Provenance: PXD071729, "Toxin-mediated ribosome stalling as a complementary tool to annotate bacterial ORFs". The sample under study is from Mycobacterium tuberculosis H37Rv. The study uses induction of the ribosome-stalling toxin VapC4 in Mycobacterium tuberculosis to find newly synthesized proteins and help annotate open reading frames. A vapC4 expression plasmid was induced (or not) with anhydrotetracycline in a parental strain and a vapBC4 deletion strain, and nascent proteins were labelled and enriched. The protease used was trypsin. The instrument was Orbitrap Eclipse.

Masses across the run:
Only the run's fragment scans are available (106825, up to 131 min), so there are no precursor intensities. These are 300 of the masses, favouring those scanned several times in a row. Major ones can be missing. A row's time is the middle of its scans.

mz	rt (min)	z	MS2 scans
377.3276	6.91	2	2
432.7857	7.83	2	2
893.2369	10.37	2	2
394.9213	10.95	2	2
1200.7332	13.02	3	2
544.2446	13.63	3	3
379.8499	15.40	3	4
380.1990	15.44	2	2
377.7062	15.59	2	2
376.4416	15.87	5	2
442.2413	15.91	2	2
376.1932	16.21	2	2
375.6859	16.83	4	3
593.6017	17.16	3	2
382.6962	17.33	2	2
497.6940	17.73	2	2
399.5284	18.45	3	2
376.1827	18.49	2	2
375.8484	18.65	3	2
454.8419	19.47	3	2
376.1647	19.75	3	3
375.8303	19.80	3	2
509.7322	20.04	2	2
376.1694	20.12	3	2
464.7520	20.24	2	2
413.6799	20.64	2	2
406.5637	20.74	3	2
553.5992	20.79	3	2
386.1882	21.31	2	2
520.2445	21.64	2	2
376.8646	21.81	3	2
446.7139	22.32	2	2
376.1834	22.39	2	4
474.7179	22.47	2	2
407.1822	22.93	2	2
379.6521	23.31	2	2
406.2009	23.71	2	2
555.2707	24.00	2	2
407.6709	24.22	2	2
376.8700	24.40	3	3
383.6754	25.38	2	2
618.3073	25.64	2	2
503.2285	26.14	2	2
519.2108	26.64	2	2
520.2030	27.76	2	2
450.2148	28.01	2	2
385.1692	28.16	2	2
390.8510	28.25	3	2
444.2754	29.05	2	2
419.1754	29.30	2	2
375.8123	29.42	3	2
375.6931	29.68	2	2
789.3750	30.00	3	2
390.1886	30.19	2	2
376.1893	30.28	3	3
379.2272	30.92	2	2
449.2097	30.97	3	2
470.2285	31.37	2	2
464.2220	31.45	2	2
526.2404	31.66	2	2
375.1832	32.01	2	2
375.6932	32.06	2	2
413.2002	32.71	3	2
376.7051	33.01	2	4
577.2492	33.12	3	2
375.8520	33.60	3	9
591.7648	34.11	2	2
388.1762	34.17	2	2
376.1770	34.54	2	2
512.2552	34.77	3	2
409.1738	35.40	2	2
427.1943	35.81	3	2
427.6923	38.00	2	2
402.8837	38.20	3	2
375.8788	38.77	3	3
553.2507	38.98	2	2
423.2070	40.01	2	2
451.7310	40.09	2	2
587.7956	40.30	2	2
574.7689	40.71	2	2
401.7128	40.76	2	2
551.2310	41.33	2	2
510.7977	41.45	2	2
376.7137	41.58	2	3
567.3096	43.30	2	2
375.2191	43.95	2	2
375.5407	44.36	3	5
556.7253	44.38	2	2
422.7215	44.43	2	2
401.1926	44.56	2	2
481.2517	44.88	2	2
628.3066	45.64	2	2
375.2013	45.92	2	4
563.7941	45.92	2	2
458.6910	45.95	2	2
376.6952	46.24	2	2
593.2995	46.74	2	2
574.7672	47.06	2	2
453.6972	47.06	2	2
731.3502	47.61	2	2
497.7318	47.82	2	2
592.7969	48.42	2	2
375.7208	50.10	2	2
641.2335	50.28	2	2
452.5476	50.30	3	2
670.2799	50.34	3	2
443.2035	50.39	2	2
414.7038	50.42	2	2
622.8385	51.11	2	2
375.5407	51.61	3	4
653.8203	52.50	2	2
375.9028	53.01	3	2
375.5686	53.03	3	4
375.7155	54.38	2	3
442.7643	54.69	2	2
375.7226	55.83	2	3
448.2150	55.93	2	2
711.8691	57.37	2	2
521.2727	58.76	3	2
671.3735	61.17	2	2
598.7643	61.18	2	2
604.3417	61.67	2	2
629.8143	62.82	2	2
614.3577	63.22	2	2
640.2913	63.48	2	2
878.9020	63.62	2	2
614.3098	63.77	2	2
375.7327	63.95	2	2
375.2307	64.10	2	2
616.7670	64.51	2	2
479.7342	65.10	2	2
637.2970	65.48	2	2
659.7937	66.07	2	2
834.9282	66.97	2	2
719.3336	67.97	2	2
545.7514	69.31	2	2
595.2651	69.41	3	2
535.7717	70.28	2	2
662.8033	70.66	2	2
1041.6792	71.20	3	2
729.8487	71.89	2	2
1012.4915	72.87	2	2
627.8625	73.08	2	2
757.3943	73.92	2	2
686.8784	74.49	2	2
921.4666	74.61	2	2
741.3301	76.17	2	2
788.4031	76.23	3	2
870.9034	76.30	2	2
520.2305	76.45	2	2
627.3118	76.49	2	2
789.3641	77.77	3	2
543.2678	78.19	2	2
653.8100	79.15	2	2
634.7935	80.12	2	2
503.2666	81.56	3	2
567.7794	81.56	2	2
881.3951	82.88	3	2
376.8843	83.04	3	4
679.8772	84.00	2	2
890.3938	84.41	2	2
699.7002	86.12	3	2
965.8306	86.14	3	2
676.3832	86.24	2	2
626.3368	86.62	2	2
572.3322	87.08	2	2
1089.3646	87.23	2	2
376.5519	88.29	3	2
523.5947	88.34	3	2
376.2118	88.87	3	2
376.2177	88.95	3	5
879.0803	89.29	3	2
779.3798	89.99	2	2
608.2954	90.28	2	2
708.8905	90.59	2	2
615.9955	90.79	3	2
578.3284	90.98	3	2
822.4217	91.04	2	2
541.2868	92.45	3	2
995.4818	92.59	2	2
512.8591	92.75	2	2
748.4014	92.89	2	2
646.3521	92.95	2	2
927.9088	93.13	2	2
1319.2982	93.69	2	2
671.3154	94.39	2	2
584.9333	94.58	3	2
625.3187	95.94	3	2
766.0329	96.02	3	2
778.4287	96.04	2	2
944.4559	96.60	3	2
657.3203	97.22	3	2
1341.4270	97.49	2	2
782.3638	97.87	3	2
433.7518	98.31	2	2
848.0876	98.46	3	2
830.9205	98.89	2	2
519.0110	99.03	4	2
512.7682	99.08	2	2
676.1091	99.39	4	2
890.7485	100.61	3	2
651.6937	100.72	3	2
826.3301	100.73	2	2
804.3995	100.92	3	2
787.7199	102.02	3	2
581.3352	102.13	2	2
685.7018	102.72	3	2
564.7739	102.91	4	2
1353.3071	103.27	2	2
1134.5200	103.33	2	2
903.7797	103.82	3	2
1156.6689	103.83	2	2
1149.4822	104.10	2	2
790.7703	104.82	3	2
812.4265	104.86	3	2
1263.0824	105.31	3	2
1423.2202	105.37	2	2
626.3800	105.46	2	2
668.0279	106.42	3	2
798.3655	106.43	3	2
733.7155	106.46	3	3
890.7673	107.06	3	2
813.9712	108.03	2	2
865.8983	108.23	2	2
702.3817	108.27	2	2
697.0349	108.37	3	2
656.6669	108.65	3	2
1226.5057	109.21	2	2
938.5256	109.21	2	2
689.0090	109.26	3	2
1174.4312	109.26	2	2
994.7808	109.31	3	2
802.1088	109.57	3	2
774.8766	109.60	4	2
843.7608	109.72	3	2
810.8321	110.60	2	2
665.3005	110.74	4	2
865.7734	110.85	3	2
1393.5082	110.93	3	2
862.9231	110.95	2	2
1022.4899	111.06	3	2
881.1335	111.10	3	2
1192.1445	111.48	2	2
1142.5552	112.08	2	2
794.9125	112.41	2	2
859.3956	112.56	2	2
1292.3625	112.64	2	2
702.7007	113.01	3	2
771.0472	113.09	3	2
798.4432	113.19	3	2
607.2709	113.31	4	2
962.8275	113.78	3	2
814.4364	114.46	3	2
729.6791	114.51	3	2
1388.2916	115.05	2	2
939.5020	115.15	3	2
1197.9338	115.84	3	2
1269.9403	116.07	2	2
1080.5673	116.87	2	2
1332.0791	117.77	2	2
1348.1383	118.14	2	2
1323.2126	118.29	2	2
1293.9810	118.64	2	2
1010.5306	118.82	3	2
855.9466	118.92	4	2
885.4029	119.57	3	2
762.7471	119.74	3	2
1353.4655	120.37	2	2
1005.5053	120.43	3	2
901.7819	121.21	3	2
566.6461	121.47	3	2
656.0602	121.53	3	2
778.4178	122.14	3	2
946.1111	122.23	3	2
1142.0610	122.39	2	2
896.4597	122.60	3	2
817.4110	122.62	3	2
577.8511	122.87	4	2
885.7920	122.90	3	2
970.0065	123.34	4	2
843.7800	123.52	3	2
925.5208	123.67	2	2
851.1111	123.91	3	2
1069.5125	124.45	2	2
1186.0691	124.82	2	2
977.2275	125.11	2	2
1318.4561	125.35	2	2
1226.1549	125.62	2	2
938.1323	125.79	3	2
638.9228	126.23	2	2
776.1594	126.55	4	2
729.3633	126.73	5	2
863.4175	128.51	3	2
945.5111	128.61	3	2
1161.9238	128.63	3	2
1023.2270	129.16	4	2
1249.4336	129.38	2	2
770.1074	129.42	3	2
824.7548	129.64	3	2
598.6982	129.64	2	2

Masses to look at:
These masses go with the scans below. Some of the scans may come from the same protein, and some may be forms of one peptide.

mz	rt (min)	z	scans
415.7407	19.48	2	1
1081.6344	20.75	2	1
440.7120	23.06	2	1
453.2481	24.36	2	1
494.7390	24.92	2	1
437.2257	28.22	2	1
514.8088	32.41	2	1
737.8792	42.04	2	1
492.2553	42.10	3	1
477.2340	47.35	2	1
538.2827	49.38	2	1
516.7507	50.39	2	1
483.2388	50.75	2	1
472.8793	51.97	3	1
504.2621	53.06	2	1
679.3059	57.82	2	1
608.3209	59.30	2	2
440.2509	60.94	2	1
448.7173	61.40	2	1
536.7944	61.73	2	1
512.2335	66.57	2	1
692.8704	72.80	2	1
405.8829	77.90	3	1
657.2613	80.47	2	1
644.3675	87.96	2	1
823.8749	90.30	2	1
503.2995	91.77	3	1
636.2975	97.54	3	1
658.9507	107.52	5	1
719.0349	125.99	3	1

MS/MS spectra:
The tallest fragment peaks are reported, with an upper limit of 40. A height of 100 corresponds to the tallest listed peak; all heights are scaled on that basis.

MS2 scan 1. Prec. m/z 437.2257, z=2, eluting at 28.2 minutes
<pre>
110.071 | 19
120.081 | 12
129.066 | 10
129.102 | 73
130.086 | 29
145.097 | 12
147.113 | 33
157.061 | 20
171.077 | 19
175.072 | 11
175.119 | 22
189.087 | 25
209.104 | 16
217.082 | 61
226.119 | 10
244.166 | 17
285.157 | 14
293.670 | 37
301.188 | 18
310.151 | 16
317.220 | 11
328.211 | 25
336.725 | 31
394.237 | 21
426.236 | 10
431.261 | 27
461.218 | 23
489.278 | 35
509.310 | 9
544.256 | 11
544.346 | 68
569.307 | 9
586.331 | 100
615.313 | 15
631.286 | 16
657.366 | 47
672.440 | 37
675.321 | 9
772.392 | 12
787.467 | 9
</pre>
Sequence: TDAPSNLR
Reliability: confident
Protein: Sensor-like histidine kinase SenX3 (senX3, P9WGK5)
Peak assignments: [(175.12, "y1"), (189.09, "a2"), (217.08, "b2"), (285.16, "y5-NH3²⁺"), (293.67, "y5²⁺"), (489.28, "y4"), (569.31, "y5-NH3"), (586.33, "y5"), (657.37, "y6"), (772.39, "y7")]
Apparently also in the isolation window: SDKLNGLK, 2+, precursor 437.75. Ions: y1 147.11, y3 317.22, y4 431.26, y5 544.35, b6 615.31, y6 672.44, y7 787.47

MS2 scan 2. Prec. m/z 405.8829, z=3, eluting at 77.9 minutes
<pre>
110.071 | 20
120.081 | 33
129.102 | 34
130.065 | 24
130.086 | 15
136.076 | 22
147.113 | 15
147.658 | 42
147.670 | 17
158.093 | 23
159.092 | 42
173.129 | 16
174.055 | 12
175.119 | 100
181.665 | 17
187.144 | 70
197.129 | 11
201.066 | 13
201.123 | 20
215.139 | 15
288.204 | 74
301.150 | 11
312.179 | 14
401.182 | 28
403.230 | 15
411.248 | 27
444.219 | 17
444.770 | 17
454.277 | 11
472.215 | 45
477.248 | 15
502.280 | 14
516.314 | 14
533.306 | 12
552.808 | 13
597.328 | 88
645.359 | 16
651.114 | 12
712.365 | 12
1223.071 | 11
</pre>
Sequence: ERDAVELDLR
Reliability: confident
Protein: ATP synthase subunit b (atpF, P9WPV5)
Peak assignments: [(158.09, "y1-NH3"), (175.12, "y1"), (288.20, "y2"), (401.18, "b3"), (403.23, "y3"), (444.22, "a4"), (472.22, "b4"), (516.31, "y4"), (645.36, "y5")]

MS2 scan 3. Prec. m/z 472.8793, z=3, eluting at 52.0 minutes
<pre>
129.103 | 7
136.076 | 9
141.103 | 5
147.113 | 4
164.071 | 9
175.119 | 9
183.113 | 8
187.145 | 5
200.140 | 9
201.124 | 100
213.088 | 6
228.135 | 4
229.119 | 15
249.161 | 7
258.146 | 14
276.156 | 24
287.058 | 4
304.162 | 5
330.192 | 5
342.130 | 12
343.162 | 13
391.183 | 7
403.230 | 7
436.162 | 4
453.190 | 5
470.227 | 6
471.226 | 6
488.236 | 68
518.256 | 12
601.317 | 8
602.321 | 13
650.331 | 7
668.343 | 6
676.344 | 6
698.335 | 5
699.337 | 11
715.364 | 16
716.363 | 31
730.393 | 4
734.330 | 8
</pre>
Sequence: WEHVMSEDVER
Reliability: probable
Protein: Iron-dependent repressor IdeR (ideR, P9WMH1)
Peak assignments: [(175.12, "y1"), (304.16, "y2"), (403.23, "y3"), (453.19, "b3"), (518.26, "y4"), (734.33, "y6")]
Apparently also in the isolation window: DLNIPDEK, 2+, precursor 472.24. Ions: y1 147.11, b2 229.12, y2 276.16, b3 343.16, y3 391.18, y4 488.24, y5 601.32, y6 715.36

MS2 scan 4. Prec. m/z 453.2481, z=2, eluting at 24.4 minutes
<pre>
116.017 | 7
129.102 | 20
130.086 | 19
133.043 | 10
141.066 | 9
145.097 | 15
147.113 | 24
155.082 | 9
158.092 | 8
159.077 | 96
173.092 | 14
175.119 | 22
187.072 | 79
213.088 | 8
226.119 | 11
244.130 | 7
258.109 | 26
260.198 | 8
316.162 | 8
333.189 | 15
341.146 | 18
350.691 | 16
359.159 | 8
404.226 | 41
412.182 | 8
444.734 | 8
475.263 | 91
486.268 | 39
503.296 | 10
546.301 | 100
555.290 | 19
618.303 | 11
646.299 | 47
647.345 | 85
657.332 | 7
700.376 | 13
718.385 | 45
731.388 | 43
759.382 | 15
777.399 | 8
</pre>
Sequence: RVTEC(+57.02)LK
Reliability: confident
Protein: ECF RNA polymerase sigma factor SigK (sigK, P9WGH7)
Peak assignments: [(129.10, "y1-H2O"), (130.09, "y1-NH3"), (133.04, "immonium C(cam)"), (147.11, "y1"), (260.20, "y2"), (444.73, "precursor-NH3²⁺"), (486.27, "b4"), (618.30, "a5"), (646.30, "b5"), (731.39, "a6"), (759.38, "b6")]
Apparently also in the isolation window: DAATAAASAR, 2+, precursor 452.73. Ions: y1 175.12, b2 187.07, b3 258.11, y3 333.19, b4 359.16, y4 404.23, y5 475.26, y6 546.30, y7 647.35, y8 718.39

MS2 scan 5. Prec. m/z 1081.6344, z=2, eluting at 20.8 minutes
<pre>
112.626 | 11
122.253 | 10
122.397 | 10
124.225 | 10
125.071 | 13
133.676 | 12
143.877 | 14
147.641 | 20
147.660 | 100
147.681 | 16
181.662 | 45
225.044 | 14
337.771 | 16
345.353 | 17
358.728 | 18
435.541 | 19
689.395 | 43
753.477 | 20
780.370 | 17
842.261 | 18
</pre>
Sequence: no peptide assigned

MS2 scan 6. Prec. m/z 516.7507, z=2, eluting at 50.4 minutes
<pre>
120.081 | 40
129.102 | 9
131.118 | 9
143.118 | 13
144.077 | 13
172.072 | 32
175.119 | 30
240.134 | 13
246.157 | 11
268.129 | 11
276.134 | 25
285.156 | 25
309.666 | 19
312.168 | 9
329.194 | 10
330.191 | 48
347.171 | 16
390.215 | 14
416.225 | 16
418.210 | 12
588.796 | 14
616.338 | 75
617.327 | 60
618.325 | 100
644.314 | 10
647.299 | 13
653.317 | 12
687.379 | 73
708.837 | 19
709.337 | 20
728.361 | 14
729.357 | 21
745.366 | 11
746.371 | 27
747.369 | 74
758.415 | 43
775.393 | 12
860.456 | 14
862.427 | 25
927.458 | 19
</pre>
Sequence: unknown

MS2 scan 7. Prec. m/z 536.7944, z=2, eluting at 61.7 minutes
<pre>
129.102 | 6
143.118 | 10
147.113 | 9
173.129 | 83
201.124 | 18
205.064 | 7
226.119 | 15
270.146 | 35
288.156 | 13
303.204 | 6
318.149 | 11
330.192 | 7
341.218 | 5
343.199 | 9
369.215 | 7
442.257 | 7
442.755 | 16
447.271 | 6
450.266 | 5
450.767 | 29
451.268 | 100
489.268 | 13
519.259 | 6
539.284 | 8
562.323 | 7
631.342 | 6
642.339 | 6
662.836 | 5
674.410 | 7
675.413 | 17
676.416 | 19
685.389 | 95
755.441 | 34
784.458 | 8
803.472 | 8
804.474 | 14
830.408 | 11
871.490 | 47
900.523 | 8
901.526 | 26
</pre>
Sequence: M(+15.99)GLPVPVTSR
Reliability: possible
Protein: ESX-5 secretion system protein EccA5 (eccA5, P9WPI1), if the peptide is right
Peak assignments: [(205.06, "b2"), (318.15, "b3"), (369.22, "y7-H2O²⁺"), (755.44, "y7")]
Apparently also in the isolation window: SISVPVGEGVK, 2+, precursor 536.31. Ions: y1 147.11, b2 201.12, b3 288.16, y3 303.20, y5 489.27, y7 685.39, y8 784.46, y9 871.49

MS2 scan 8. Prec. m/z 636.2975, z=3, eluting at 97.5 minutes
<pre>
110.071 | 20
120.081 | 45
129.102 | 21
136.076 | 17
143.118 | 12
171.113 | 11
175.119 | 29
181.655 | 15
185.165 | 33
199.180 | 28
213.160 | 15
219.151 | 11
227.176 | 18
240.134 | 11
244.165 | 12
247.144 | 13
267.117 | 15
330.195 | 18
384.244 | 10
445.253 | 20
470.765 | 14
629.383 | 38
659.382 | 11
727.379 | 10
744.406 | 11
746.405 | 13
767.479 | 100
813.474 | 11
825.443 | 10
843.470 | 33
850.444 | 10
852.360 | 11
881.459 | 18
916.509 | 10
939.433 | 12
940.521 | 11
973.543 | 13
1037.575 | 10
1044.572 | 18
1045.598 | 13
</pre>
Sequence: VAGHDQAAFAEFYDHTK
Reliability: possible
Protein: ECF RNA polymerase sigma factor SigK (sigK, P9WGH7), if the peptide is right
Peak assignments: [(110.07, "immonium H"), (120.08, "immonium F"), (129.10, "y1-H2O"), (136.08, "immonium Y"), (143.12, "a2"), (171.11, "b2"), (939.43, "y7")]

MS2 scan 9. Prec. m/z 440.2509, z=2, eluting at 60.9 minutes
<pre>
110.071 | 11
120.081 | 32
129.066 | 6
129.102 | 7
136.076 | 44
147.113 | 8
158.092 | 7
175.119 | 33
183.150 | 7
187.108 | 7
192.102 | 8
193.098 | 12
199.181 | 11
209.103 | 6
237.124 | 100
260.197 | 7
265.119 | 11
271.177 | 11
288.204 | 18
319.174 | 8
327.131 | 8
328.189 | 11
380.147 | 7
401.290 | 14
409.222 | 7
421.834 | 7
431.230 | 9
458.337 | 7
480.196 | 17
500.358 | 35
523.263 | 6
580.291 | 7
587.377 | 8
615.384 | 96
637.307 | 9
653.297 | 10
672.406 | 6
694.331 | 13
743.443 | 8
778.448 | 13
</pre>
Sequence: TYDVIIR
Reliability: confident
Protein: Uncharacterized protein Rv2913c (Rv2913c, P9WJH9)
Peak assignments: [(136.08, "immonium Y"), (158.09, "y1-NH3"), (175.12, "y1"), (237.12, "a2"), (265.12, "b2"), (271.18, "y2-NH3"), (288.20, "y2"), (328.19, "int(DVI)"), (380.15, "b3"), (401.29, "y3"), (500.36, "y4"), (615.38, "y5"), (778.45, "y6")]
Apparently also in the isolation window: HGGGGGGFGGGGFGSR, 3+, precursor 440.87. Ions: y3 319.17, b7 480.20, y5 523.26, y7 637.31, y8 694.33

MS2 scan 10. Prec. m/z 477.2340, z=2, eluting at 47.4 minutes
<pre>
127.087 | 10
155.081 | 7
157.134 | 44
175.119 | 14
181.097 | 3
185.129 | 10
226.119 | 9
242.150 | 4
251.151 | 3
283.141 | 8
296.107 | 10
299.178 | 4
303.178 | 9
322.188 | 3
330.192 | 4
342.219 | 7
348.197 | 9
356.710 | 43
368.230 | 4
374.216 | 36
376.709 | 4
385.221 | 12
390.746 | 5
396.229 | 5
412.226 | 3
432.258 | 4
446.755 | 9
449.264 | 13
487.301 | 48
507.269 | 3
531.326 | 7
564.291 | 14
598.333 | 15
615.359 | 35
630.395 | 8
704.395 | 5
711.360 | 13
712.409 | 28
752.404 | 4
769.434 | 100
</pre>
Sequence: GGQFGGQFR
Reliability: probable
Protein: Uncharacterized protein Rv2913c (Rv2913c, P9WJH9)
Peak assignments: [(175.12, "y1"), (322.19, "y2"), (507.27, "y4"), (564.29, "y5"), (711.36, "y6")]
Apparently also in the isolation window: ALGPQLAQR, 2+, precursor 477.28. Ions: b2 185.13, b3 242.15, y2 303.18, y3 374.22, y4 487.30, y5 615.36, y6 712.41, y7 769.43

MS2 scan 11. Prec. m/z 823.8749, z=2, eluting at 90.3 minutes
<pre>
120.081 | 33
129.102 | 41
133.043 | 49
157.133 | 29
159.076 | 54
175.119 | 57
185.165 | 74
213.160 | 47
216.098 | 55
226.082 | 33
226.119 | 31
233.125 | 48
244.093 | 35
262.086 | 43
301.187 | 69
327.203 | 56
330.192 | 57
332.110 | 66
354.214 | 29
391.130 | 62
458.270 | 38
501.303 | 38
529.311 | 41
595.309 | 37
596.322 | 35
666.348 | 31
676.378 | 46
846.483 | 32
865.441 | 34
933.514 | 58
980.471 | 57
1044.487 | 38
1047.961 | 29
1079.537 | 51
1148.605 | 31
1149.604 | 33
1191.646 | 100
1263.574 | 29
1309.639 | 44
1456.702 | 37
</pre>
Sequence: M(+15.99)NELVDTTEM(+15.99)YLR
Reliability: probable
Protein: Iron-dependent repressor IdeR (ideR, P9WMH1)
Peak assignments: [(175.12, "y1"), (262.09, "b2"), (391.13, "b3"), (865.44, "y7-CH4SO"), (980.47, "y8-CH4SO"), (1044.49, "y8"), (1079.54, "y9-CH4SO")]
Apparently also in the isolation window: TGGC(+57.02)PEDC(+57.02)HFC(+57.02)SQSGLFASPVR, 3+, precursor 823.68. Ions: b2 159.08, b3 216.10, y4 458.27, y5 529.31, y6 676.38, y8 846.48, y9 933.51, y11 1148.61

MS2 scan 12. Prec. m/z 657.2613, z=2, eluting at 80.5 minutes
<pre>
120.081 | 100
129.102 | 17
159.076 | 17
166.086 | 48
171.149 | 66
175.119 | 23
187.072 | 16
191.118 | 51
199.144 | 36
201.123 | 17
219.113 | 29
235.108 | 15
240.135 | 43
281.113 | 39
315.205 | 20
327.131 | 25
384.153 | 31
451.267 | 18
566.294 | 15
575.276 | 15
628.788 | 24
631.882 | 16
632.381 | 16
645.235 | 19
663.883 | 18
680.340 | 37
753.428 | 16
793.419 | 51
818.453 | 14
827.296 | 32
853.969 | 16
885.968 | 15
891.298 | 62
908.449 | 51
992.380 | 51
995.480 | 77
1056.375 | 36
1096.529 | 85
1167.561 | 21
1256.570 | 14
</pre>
Sequence: unknown
Some peaks fit a peptide that may have been co-isolated: FATSDLNDLYR, 2+, precursor 657.82. Ions: y1 175.12, b2 219.11, y3 451.27, y4 566.29, y5 680.34, y6 793.42, y7 908.45, y8 995.48, y9 1096.53, y10 1167.56

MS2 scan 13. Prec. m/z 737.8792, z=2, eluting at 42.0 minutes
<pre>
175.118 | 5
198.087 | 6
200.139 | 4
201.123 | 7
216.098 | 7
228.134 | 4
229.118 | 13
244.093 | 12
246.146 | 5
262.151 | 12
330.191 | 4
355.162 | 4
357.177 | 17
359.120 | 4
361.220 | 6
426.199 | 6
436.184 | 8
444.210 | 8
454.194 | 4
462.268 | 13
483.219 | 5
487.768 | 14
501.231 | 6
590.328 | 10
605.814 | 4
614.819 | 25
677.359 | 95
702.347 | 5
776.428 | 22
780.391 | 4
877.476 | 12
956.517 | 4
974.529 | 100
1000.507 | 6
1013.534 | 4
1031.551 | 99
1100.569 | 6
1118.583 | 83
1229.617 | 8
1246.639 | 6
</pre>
Sequence: LDQSGPTVSQTVSR
Reliability: confident
Protein: Iron-dependent repressor IdeR (ideR, P9WMH1)
Peak assignments: [(175.12, "y1"), (198.09, "int(QS-H2O)"), (201.12, "a2"), (216.10, "int(QS)"), (229.12, "b2"), (244.09, "int(DQ)"), (262.15, "y2"), (357.18, "b3"), (361.22, "y3"), (426.20, "b4-H2O"), (444.21, "b4"), (462.27, "y4"), (483.22, "b5-H2O"), (487.77, "y9²⁺"), (501.23, "b5"), (590.33, "y5"), (614.82, "y12-H2O²⁺"), (677.36, "y6"), (776.43, "y7"), (780.39, "b8-H2O"), (877.48, "y8"), (956.52, "y9-H2O"), (974.53, "y9"), (1013.53, "y10-H2O"), (1031.55, "y10"), (1100.57, "y11-H2O"), (1118.58, "y11"), (1229.62, "y12-NH3"), (1246.64, "y12")]

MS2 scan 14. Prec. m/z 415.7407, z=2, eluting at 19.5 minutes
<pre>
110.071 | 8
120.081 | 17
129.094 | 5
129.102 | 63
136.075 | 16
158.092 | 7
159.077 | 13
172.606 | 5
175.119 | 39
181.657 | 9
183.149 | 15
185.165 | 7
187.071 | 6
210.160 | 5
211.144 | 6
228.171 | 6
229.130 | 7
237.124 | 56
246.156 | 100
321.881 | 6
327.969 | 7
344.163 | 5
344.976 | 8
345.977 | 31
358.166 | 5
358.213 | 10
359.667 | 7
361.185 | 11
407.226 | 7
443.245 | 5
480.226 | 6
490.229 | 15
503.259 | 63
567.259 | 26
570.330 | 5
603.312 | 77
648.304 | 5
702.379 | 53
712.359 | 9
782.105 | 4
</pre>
Sequence: KVIEDAR
Reliability: confident
Protein: ATP synthase subunit b (atpF, P9WPV5)
Peak assignments: [(158.09, "y1-NH3"), (159.08, "int(DA-CO)"), (175.12, "y1"), (187.07, "int(DA)"), (210.16, "b2-H2O"), (211.14, "b2-NH3"), (228.17, "b2"), (229.13, "y2-NH3"), (246.16, "y2"), (361.19, "y3"), (407.23, "precursor-NH3²⁺"), (490.23, "y4"), (603.31, "y5"), (702.38, "y6")]

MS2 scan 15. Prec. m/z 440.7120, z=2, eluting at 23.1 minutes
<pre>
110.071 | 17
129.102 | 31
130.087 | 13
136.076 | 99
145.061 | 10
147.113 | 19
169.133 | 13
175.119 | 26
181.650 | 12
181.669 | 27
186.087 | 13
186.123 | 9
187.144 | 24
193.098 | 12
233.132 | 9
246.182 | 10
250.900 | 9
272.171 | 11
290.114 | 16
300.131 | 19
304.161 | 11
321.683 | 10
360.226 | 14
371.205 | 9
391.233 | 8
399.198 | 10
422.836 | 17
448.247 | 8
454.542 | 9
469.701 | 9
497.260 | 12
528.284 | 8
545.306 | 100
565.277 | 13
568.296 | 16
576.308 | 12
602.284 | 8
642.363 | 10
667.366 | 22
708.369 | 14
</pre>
Sequence: DGYGQNVK
Reliability: confident
Protein: Uncharacterized protein Rv2913c (Rv2913c, P9WJH9)
Peak assignments: [(129.10, "y1-H2O"), (130.09, "y1-NH3"), (136.08, "immonium Y"), (145.06, "a2"), (147.11, "y1"), (246.18, "y2"), (300.13, "int(GQN)"), (360.23, "y3"), (399.20, "int(GQNV)"), (528.28, "y5-NH3"), (545.31, "y5"), (708.37, "y6")]

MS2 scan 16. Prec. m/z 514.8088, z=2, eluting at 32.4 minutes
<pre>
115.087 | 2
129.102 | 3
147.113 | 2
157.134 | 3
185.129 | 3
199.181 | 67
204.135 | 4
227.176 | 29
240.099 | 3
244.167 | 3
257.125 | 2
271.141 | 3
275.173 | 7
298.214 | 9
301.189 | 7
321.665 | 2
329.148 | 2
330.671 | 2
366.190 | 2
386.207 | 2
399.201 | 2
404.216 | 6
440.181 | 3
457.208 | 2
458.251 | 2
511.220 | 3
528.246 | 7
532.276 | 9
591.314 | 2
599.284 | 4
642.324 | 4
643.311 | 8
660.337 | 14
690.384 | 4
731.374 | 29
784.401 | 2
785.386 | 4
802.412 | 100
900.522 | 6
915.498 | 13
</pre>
Sequence: KPLVVETSR
Reliability: probable
Protein: ESX-5 secretion system protein EccA5 (eccA5, P9WPI1)
Peak assignments: [(591.31, "y5"), (690.38, "y6"), (900.52, "y8")]
Apparently also in the isolation window: LLAAQQEAGK, 2+, precursor 514.79. Ions: y1 147.11, y2 204.14, b2 227.18, y3 275.17, b3 298.21, y4 404.22, y5 532.28

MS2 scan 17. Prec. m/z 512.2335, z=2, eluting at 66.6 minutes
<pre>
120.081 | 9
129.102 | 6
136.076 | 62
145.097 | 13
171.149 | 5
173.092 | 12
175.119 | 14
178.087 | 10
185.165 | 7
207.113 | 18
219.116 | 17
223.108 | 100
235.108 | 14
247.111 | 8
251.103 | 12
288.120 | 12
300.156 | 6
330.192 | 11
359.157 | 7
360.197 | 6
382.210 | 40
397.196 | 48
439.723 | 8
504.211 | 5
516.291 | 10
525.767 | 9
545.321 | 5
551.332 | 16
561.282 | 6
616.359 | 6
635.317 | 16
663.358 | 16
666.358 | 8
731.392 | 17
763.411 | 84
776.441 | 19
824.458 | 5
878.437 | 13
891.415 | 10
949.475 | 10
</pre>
Sequence: MC(+57.02)DAWLAR isolated at M+1
Reliability: probable
Protein: ESX-5 secretion system protein EccA5 (eccA5, P9WPI1)
Peak assignments: [(175.12, "y1"), (545.32, "y4"), (616.36, "y5"), (731.39, "y6"), (891.42, "y7")]

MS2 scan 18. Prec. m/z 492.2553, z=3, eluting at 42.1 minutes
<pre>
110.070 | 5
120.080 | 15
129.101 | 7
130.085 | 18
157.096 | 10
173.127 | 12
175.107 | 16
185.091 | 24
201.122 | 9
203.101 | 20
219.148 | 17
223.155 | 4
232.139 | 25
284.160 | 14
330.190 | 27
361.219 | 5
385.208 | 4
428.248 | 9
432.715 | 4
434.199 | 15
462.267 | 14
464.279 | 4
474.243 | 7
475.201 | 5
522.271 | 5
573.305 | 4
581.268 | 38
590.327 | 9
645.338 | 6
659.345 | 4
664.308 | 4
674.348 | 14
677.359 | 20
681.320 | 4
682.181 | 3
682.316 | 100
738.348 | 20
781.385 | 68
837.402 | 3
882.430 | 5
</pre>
The same neutral mass as scan 13, at another charge and at about the same time. Shared peaks include scan 13's y3, y4, y5 and y6.
Sequence: LDQSGPTVSQTVSR
Reliability: probable
Protein: Iron-dependent repressor IdeR (ideR, P9WMH1)
Peak assignments: [(201.12, "a2"), (361.22, "y3"), (385.21, "int(PTVS)"), (462.27, "y4"), (573.31, "y5-NH3"), (590.33, "y5"), (659.35, "y6-H2O"), (677.36, "y6"), (681.32, "b7-H2O"), (682.32, "b7-NH3"), (781.39, "b8-NH3")]

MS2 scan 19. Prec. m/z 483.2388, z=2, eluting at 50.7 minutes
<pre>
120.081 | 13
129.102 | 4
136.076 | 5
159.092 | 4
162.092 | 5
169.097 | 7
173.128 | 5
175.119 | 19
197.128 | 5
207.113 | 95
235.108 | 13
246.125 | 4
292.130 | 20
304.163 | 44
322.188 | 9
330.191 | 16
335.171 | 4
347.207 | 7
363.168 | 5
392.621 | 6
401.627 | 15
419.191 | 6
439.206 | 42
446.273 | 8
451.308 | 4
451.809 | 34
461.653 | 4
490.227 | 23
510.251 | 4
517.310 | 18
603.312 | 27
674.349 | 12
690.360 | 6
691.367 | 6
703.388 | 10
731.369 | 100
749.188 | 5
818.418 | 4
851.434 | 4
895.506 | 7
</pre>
Sequence: SFGAIADER
Reliability: confident
Protein: Uncharacterized protein Rv2913c (Rv2913c, P9WJH9)
Peak assignments: [(120.08, "immonium F"), (175.12, "y1"), (207.11, "a2"), (235.11, "b2"), (292.13, "b3"), (304.16, "y2"), (335.17, "a4"), (363.17, "b4"), (419.19, "y3"), (490.23, "y4"), (603.31, "y5"), (674.35, "y6"), (731.37, "y7")]

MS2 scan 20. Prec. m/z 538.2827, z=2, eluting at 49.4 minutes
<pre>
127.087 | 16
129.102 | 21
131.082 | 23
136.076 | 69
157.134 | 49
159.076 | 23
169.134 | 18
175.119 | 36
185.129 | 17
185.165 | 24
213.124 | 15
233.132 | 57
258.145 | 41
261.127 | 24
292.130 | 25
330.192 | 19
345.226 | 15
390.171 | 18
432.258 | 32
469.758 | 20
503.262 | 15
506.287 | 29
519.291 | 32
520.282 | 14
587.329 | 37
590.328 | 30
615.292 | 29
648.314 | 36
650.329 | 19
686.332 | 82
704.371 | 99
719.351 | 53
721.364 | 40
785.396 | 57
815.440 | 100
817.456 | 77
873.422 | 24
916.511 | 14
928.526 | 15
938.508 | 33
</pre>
Sequence: M(+15.99)LEVNQGLR
Reliability: confident
Protein: ESX-5 secretion system protein EccA5 (eccA5, P9WPI1)
Peak assignments: [(175.12, "y1"), (233.13, "a2"), (261.13, "b2"), (345.23, "y3"), (390.17, "b3"), (506.29, "precursor-CH4SO²⁺"), (587.33, "y5"), (815.44, "y7"), (928.53, "y8")]
Apparently also in the isolation window: SAVLNASSVAR, 2+, precursor 537.80. Ions: b2 159.08, b3 258.15, y4 432.26, y5 519.29, y6 590.33, y7 704.37, y8 817.46

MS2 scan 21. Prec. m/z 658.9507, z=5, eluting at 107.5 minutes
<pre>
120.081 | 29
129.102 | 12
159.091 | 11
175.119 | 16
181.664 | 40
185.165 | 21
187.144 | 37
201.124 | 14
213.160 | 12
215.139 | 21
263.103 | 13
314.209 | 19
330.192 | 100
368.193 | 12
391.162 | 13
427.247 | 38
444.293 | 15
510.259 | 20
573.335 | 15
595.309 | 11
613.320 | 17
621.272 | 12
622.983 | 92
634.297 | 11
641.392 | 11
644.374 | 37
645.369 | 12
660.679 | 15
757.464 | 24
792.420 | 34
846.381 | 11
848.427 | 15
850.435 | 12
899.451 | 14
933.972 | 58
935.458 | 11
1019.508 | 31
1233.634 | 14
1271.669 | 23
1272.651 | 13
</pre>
Sequence: VTVETTPGGGVTIVIPGHENVTLPHEMAHAVK
Reliability: possible
Protein: Iron-dependent repressor IdeR (ideR, P9WMH1), if the peptide is right
Peak assignments: [(129.10, "y1-H2O"), (201.12, "b2"), (314.21, "int(VTI)"), (368.19, "int(PGGGV)"), (510.26, "y9²⁺"), (613.32, "b6-H2O"), (622.98, "y17³⁺"), (634.30, "int(PGHENV)"), (660.68, "y18³⁺"), (848.43, "y15-NH3²⁺"), (899.45, "b10"), (933.97, "y17²⁺"), (1019.51, "y9"), (1233.63, "y11")]

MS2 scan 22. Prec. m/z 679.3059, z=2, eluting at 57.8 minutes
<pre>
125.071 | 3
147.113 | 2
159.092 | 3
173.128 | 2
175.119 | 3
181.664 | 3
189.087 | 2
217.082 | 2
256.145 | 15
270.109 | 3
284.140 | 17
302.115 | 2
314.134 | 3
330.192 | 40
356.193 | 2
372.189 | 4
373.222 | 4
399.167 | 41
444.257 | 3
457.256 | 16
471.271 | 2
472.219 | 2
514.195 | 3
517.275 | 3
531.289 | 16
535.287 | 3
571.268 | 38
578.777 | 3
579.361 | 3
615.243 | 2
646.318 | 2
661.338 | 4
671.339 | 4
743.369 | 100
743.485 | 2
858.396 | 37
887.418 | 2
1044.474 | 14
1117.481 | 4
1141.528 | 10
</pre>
Sequence: TDPWDPDSAPTR
Reliability: confident
Protein: ESX-5 secretion system protein EccA5 (eccA5, P9WPI1)
Peak assignments: [(159.09, "immonium W"), (175.12, "y1"), (189.09, "a2"), (217.08, "b2"), (256.15, "int(PW-CO)"), (284.14, "int(PW)"), (302.12, "int(WD)"), (314.13, "b3"), (356.19, "y3-NH3"), (372.19, "y7²⁺"), (373.22, "y3"), (399.17, "int(DPW)"), (444.26, "y4"), (514.20, "int(DPWD)"), (531.29, "y5"), (571.27, "y10²⁺"), (615.24, "b5"), (646.32, "y6"), (743.37, "y7"), (858.40, "y8"), (1044.47, "y9"), (1141.53, "y10")]

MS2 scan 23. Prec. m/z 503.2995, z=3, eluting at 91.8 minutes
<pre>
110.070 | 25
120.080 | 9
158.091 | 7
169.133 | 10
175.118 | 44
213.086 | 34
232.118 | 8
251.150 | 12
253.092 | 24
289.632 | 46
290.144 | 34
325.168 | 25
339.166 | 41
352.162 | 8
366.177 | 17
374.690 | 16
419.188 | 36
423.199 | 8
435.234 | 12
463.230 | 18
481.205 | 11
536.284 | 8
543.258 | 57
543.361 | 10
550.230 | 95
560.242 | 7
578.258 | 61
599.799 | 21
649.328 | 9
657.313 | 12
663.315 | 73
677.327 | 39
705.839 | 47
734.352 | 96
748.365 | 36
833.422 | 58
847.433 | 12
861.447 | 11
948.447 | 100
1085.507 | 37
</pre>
Sequence: LTELPAGSPVAVVVR
Reliability: possible
Protein: Iron-dependent repressor IdeR (ideR, P9WMH1), if the peptide is right
Peak assignments: [(158.09, "y1-NH3"), (175.12, "y1"), (543.36, "y5")]
Apparently also in the isolation window: VPDIHDVALMEDR, 3+, precursor 503.92. Ions: y2 290.14, y3 419.19, y4 550.23, y5 663.32, b6 677.33, y6 734.35, y7 833.42, b8 847.43, y8 948.45, y9 1085.51

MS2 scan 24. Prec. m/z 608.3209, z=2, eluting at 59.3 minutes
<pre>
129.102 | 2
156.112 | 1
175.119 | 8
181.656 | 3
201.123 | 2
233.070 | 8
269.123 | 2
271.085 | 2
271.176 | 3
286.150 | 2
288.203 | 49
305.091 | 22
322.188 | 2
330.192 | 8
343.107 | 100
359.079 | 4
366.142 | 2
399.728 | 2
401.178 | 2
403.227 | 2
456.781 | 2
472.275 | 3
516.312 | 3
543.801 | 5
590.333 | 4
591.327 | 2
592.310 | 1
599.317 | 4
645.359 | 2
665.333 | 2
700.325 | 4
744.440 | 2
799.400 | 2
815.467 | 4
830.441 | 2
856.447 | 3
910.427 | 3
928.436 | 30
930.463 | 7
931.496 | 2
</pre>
The same neutral mass as scan 2, at another charge, but 19 min earlier. The peaks in common include that scan's b3, y1, y2, y3, y4 and y5.
Sequence: ERDAVELDLR
Reliability: confident
Protein: ATP synthase subunit b (atpF, P9WPV5)
Peak assignments: [(175.12, "y1"), (269.12, "b2-NH3"), (271.18, "y2-NH3"), (286.15, "b2"), (288.20, "y2"), (399.73, "y7-NH3²⁺"), (401.18, "b3"), (403.23, "y3"), (516.31, "y4"), (543.80, "y9²⁺"), (599.32, "precursor-H2O²⁺"), (645.36, "y5"), (700.33, "b6"), (744.44, "y6"), (815.47, "y7"), (910.43, "b8-H2O"), (928.44, "b8")]

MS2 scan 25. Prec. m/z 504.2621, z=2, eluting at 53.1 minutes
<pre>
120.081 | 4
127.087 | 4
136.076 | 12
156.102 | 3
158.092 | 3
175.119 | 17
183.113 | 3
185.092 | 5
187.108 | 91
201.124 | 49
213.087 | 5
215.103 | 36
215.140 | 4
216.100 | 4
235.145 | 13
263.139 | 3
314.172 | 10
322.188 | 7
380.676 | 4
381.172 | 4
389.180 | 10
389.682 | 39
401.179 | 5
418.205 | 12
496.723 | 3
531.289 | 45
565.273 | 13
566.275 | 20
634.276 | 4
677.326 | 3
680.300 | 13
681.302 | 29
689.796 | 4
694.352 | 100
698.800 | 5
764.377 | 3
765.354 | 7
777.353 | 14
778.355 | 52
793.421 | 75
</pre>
Sequence: DVVYLNER
Reliability: confident
Protein: Sensor-like histidine kinase SenX3 (senX3, P9WGK5)
Peak assignments: [(136.08, "immonium Y"), (158.09, "y1-NH3"), (175.12, "y1"), (187.11, "a2"), (215.10, "b2"), (235.15, "int(VY-CO)"), (263.14, "int(VY)"), (314.17, "b3"), (401.18, "y3-NH3"), (418.21, "y3"), (531.29, "y4"), (677.33, "y5-NH3"), (694.35, "y5"), (793.42, "y6")]

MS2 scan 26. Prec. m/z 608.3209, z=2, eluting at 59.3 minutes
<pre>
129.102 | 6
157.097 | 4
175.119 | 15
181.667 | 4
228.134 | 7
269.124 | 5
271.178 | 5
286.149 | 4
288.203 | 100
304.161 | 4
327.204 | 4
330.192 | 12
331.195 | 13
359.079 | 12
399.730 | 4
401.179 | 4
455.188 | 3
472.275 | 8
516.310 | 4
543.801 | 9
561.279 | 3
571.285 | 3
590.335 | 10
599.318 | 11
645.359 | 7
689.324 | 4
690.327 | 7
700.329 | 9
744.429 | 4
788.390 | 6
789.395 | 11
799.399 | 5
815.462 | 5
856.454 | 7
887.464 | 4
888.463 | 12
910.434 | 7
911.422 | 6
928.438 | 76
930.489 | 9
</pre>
Same precursor as scan 24 and at about the same time. The peaks in common include scan 24's b8, y1, y2, y4, y5, y6, y7 and y9²⁺.
Sequence: ERDAVELDLR
Reliability: confident
Protein: ATP synthase subunit b (atpF, P9WPV5)
Peak assignments: [(175.12, "y1"), (269.12, "b2-NH3"), (271.18, "y2-NH3"), (286.15, "b2"), (288.20, "y2"), (401.18, "b3"), (455.19, "b4-NH3"), (516.31, "y4"), (543.80, "y9²⁺"), (571.29, "b5"), (599.32, "precursor-H2O²⁺"), (645.36, "y5"), (700.33, "b6"), (744.43, "y6"), (815.46, "y7"), (910.43, "b8-H2O"), (911.42, "b8-NH3"), (928.44, "b8"), (930.49, "y8")]
Apparently also in the isolation window: GVAVVVEAGAGER, 2+, precursor 607.33. Ions: b2 157.10, b3 228.13, y2 304.16, b4 327.20, y7 689.32, y8 788.39, y9 887.46

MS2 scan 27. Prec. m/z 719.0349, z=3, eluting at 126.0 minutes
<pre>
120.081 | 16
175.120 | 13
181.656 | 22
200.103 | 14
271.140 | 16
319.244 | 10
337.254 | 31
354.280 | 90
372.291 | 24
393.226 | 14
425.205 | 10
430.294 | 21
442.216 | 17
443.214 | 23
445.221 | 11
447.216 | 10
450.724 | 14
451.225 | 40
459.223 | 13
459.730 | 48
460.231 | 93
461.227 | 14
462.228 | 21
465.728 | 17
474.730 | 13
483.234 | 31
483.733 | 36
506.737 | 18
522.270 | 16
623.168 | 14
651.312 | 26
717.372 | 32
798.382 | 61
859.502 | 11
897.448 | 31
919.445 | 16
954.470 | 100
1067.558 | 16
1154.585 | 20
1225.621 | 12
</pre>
Sequence: AAGAAMATTALASLGVFEEAFR
Reliability: confident
Protein: ESX-5 secretion system protein EccA5 (eccA5, P9WPI1)
Peak assignments: [(120.08, "immonium F"), (175.12, "y1"), (200.10, "b3"), (271.14, "b4"), (393.23, "y3"), (522.27, "y4"), (651.31, "y5"), (798.38, "y6"), (897.45, "y7"), (954.47, "y8"), (1067.56, "y9"), (1154.59, "y10"), (1225.62, "y11")]

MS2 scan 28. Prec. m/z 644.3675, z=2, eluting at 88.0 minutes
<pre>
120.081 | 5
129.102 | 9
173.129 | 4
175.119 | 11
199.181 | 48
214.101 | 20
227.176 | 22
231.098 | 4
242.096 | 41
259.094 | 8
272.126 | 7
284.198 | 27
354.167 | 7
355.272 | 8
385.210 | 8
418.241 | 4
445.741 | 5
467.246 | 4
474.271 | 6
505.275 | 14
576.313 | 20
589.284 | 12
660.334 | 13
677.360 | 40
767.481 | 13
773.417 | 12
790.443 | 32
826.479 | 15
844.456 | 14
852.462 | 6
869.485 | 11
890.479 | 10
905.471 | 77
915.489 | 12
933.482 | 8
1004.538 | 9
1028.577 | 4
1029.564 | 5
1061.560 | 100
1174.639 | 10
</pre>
Sequence: ILGVDLTASAATR
Reliability: confident
Protein: ATP synthase subunit b (atpF, P9WPV5)
Peak assignments: [(175.12, "y1"), (199.18, "a2"), (227.18, "b2"), (272.13, "int(GVD)"), (284.20, "b3"), (385.21, "int(LGVD)"), (418.24, "y4"), (505.28, "y5"), (576.31, "y6"), (660.33, "y7-NH3"), (677.36, "y7"), (773.42, "y8-NH3"), (790.44, "y8"), (905.47, "y9"), (1004.54, "y10"), (1061.56, "y11"), (1174.64, "y12")]
Apparently also in the isolation window: EELAALADEVAR, 2+, precursor 643.83. Ions: b2 259.09, y4 474.27, y8 844.46, y9 915.49, y10 1028.58

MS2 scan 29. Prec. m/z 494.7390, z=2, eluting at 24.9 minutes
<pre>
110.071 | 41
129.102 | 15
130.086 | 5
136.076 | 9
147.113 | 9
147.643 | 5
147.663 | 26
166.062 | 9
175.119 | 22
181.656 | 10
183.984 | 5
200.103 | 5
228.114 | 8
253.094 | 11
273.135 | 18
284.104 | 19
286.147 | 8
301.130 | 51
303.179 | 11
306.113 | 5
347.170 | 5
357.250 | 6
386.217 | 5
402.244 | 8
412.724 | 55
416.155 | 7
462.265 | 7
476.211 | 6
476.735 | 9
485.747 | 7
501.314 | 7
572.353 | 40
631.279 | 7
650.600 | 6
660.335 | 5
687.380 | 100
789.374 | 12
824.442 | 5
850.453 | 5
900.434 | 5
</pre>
Sequence: AQEAIEGDR
Reliability: probable
Protein: ESX-5 secretion system protein EccA5 (eccA5, P9WPI1)
Peak assignments: [(175.12, "y1"), (200.10, "b2"), (286.15, "y5-H2O²⁺"), (347.17, "y3"), (476.21, "y4"), (660.34, "y6"), (789.37, "y7")]
Apparently also in the isolation window: YHDAVVQR, 2+, precursor 494.25. Ions: b2 301.13, y2 303.18, y3 402.24, b3 416.16, y4 501.31, y5 572.35, y6 687.38, y7 824.44

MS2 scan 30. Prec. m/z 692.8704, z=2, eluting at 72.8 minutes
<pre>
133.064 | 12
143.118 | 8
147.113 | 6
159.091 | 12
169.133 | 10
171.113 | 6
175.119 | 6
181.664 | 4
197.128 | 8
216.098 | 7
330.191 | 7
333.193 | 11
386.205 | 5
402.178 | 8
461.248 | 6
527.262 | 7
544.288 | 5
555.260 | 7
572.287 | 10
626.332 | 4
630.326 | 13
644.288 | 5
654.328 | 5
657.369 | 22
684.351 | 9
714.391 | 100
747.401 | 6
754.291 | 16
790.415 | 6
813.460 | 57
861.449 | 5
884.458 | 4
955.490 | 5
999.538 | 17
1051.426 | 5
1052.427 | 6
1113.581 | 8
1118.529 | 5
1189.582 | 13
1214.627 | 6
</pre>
Sequence: AVTNWVGPVGTGAR
Reliability: confident
Protein: DUF3145 domain-containing protein (Rv2256c, O53530)
Peak assignments: [(143.12, "a2"), (159.09, "immonium W"), (169.13, "int(PV-CO)"), (171.11, "b2"), (175.12, "y1"), (197.13, "int(PV)"), (216.10, "int(TN)"), (386.21, "b4"), (402.18, "int(TNW)"), (461.25, "y5"), (544.29, "a5"), (555.26, "b5-NH3"), (572.29, "b5"), (654.33, "b6-NH3"), (657.37, "y7"), (684.35, "precursor-NH3²⁺"), (714.39, "y8"), (813.46, "y9"), (999.54, "y10"), (1113.58, "y11"), (1214.63, "y12")]

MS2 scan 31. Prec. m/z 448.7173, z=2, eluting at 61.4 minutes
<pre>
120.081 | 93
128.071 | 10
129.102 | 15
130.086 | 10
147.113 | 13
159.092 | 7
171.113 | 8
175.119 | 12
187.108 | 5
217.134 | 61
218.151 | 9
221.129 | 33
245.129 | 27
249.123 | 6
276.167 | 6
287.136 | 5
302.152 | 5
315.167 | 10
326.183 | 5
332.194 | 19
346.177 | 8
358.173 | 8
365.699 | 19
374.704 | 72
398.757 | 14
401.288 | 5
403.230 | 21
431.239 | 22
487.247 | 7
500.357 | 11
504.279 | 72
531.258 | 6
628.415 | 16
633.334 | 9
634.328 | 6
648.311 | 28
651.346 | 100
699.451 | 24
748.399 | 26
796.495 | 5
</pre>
Sequence: TFGWETR
Reliability: probable
Protein: ESX-5 secretion system protein EccA5 (eccA5, P9WPI1)
Peak assignments: [(120.08, "immonium F"), (159.09, "immonium W"), (175.12, "y1"), (221.13, "a2"), (249.12, "b2"), (276.17, "y2"), (648.31, "y5")]
Apparently also in the isolation window: FPFTANAK, 2+, precursor 448.24. Ions: y1 147.11, y2 218.15, b2 245.13, y3 332.19, y4 403.23, y5 504.28, y6 651.35, y7 748.40

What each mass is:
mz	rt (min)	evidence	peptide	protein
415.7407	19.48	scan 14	KVIEDAR	atpF
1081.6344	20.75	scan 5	unlabelled	-
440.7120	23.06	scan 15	DGYGQNVK	Rv2913c
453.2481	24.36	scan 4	RVTEC(+57.02)LK	sigK
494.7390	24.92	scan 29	AQEAIEGDR	eccA5
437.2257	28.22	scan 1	TDAPSNLR	senX3
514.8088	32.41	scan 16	KPLVVETSR	eccA5
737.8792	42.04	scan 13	LDQSGPTVSQTVSR	ideR
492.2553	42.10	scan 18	LDQSGPTVSQTVSR	ideR
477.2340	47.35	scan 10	GGQFGGQFR	Rv2913c
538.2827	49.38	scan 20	M(+15.99)LEVNQGLR	eccA5
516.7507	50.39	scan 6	unlabelled	-
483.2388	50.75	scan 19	SFGAIADER	Rv2913c
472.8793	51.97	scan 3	WEHVMSEDVER	ideR
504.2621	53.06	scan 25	DVVYLNER	senX3
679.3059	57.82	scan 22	TDPWDPDSAPTR	eccA5
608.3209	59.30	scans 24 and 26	ERDAVELDLR	atpF
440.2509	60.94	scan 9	TYDVIIR	Rv2913c
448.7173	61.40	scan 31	TFGWETR	eccA5
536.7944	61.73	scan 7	M(+15.99)GLPVPVTSR (uncertain)	eccA5, if the peptide is right
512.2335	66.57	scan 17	MC(+57.02)DAWLAR isolated at M+1	eccA5
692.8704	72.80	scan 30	AVTNWVGPVGTGAR	DUF3145 domain-containing protein (O53530)
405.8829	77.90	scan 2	ERDAVELDLR	atpF
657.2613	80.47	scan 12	unlabelled	-
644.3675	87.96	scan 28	ILGVDLTASAATR	atpF
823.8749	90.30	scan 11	M(+15.99)NELVDTTEM(+15.99)YLR	ideR
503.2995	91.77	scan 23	LTELPAGSPVAVVVR (uncertain)	ideR, if the peptide is right
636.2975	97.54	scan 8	VAGHDQAAFAEFYDHTK (uncertain)	sigK, if the peptide is right
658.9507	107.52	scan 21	VTVETTPGGGVTIVIPGHENVTLPHEMAHAVK (uncertain)	ideR, if the peptide is right
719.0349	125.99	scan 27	AAGAAMATTALASLGVFEEAFR	eccA5

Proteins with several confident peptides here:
- Scans 1 and 25: 2 peptides of Sensor-like histidine kinase SenX3 (senX3, P9WGK5). These scans cover residues 71-78 and 258-265 of its 410 residues.
- Scans 2, 14, 24, 26 and 28: 3 peptides of ATP synthase subunit b (atpF, P9WPV5). These scans cover residues 109-115, 136-145 and 159-171 of its 171 residues.
- Scans 3, 11, 13 and 18: 3 peptides of Iron-dependent repressor IdeR (ideR, P9WMH1). These scans cover residues 1-13, 34-47 and 104-114 of its 230 residues. Scans 21 and 23 may belong here too.
- Scans 9, 10, 15 and 19: 4 peptides of Uncharacterized protein Rv2913c (Rv2913c, P9WJH9). These scans cover residues 15-21, 406-414 and 577-593 of its 611 residues.
- Scans 16, 17, 20, 22, 27, 29 and 31: 7 peptides of ESX-5 secretion system protein EccA5 (eccA5, P9WPI1). These scans cover residues 52-59, 79-85, 183-204, 206-214, 279-290, 382-390 and 469-477 of its 610 residues. Scan 7 may belong here too.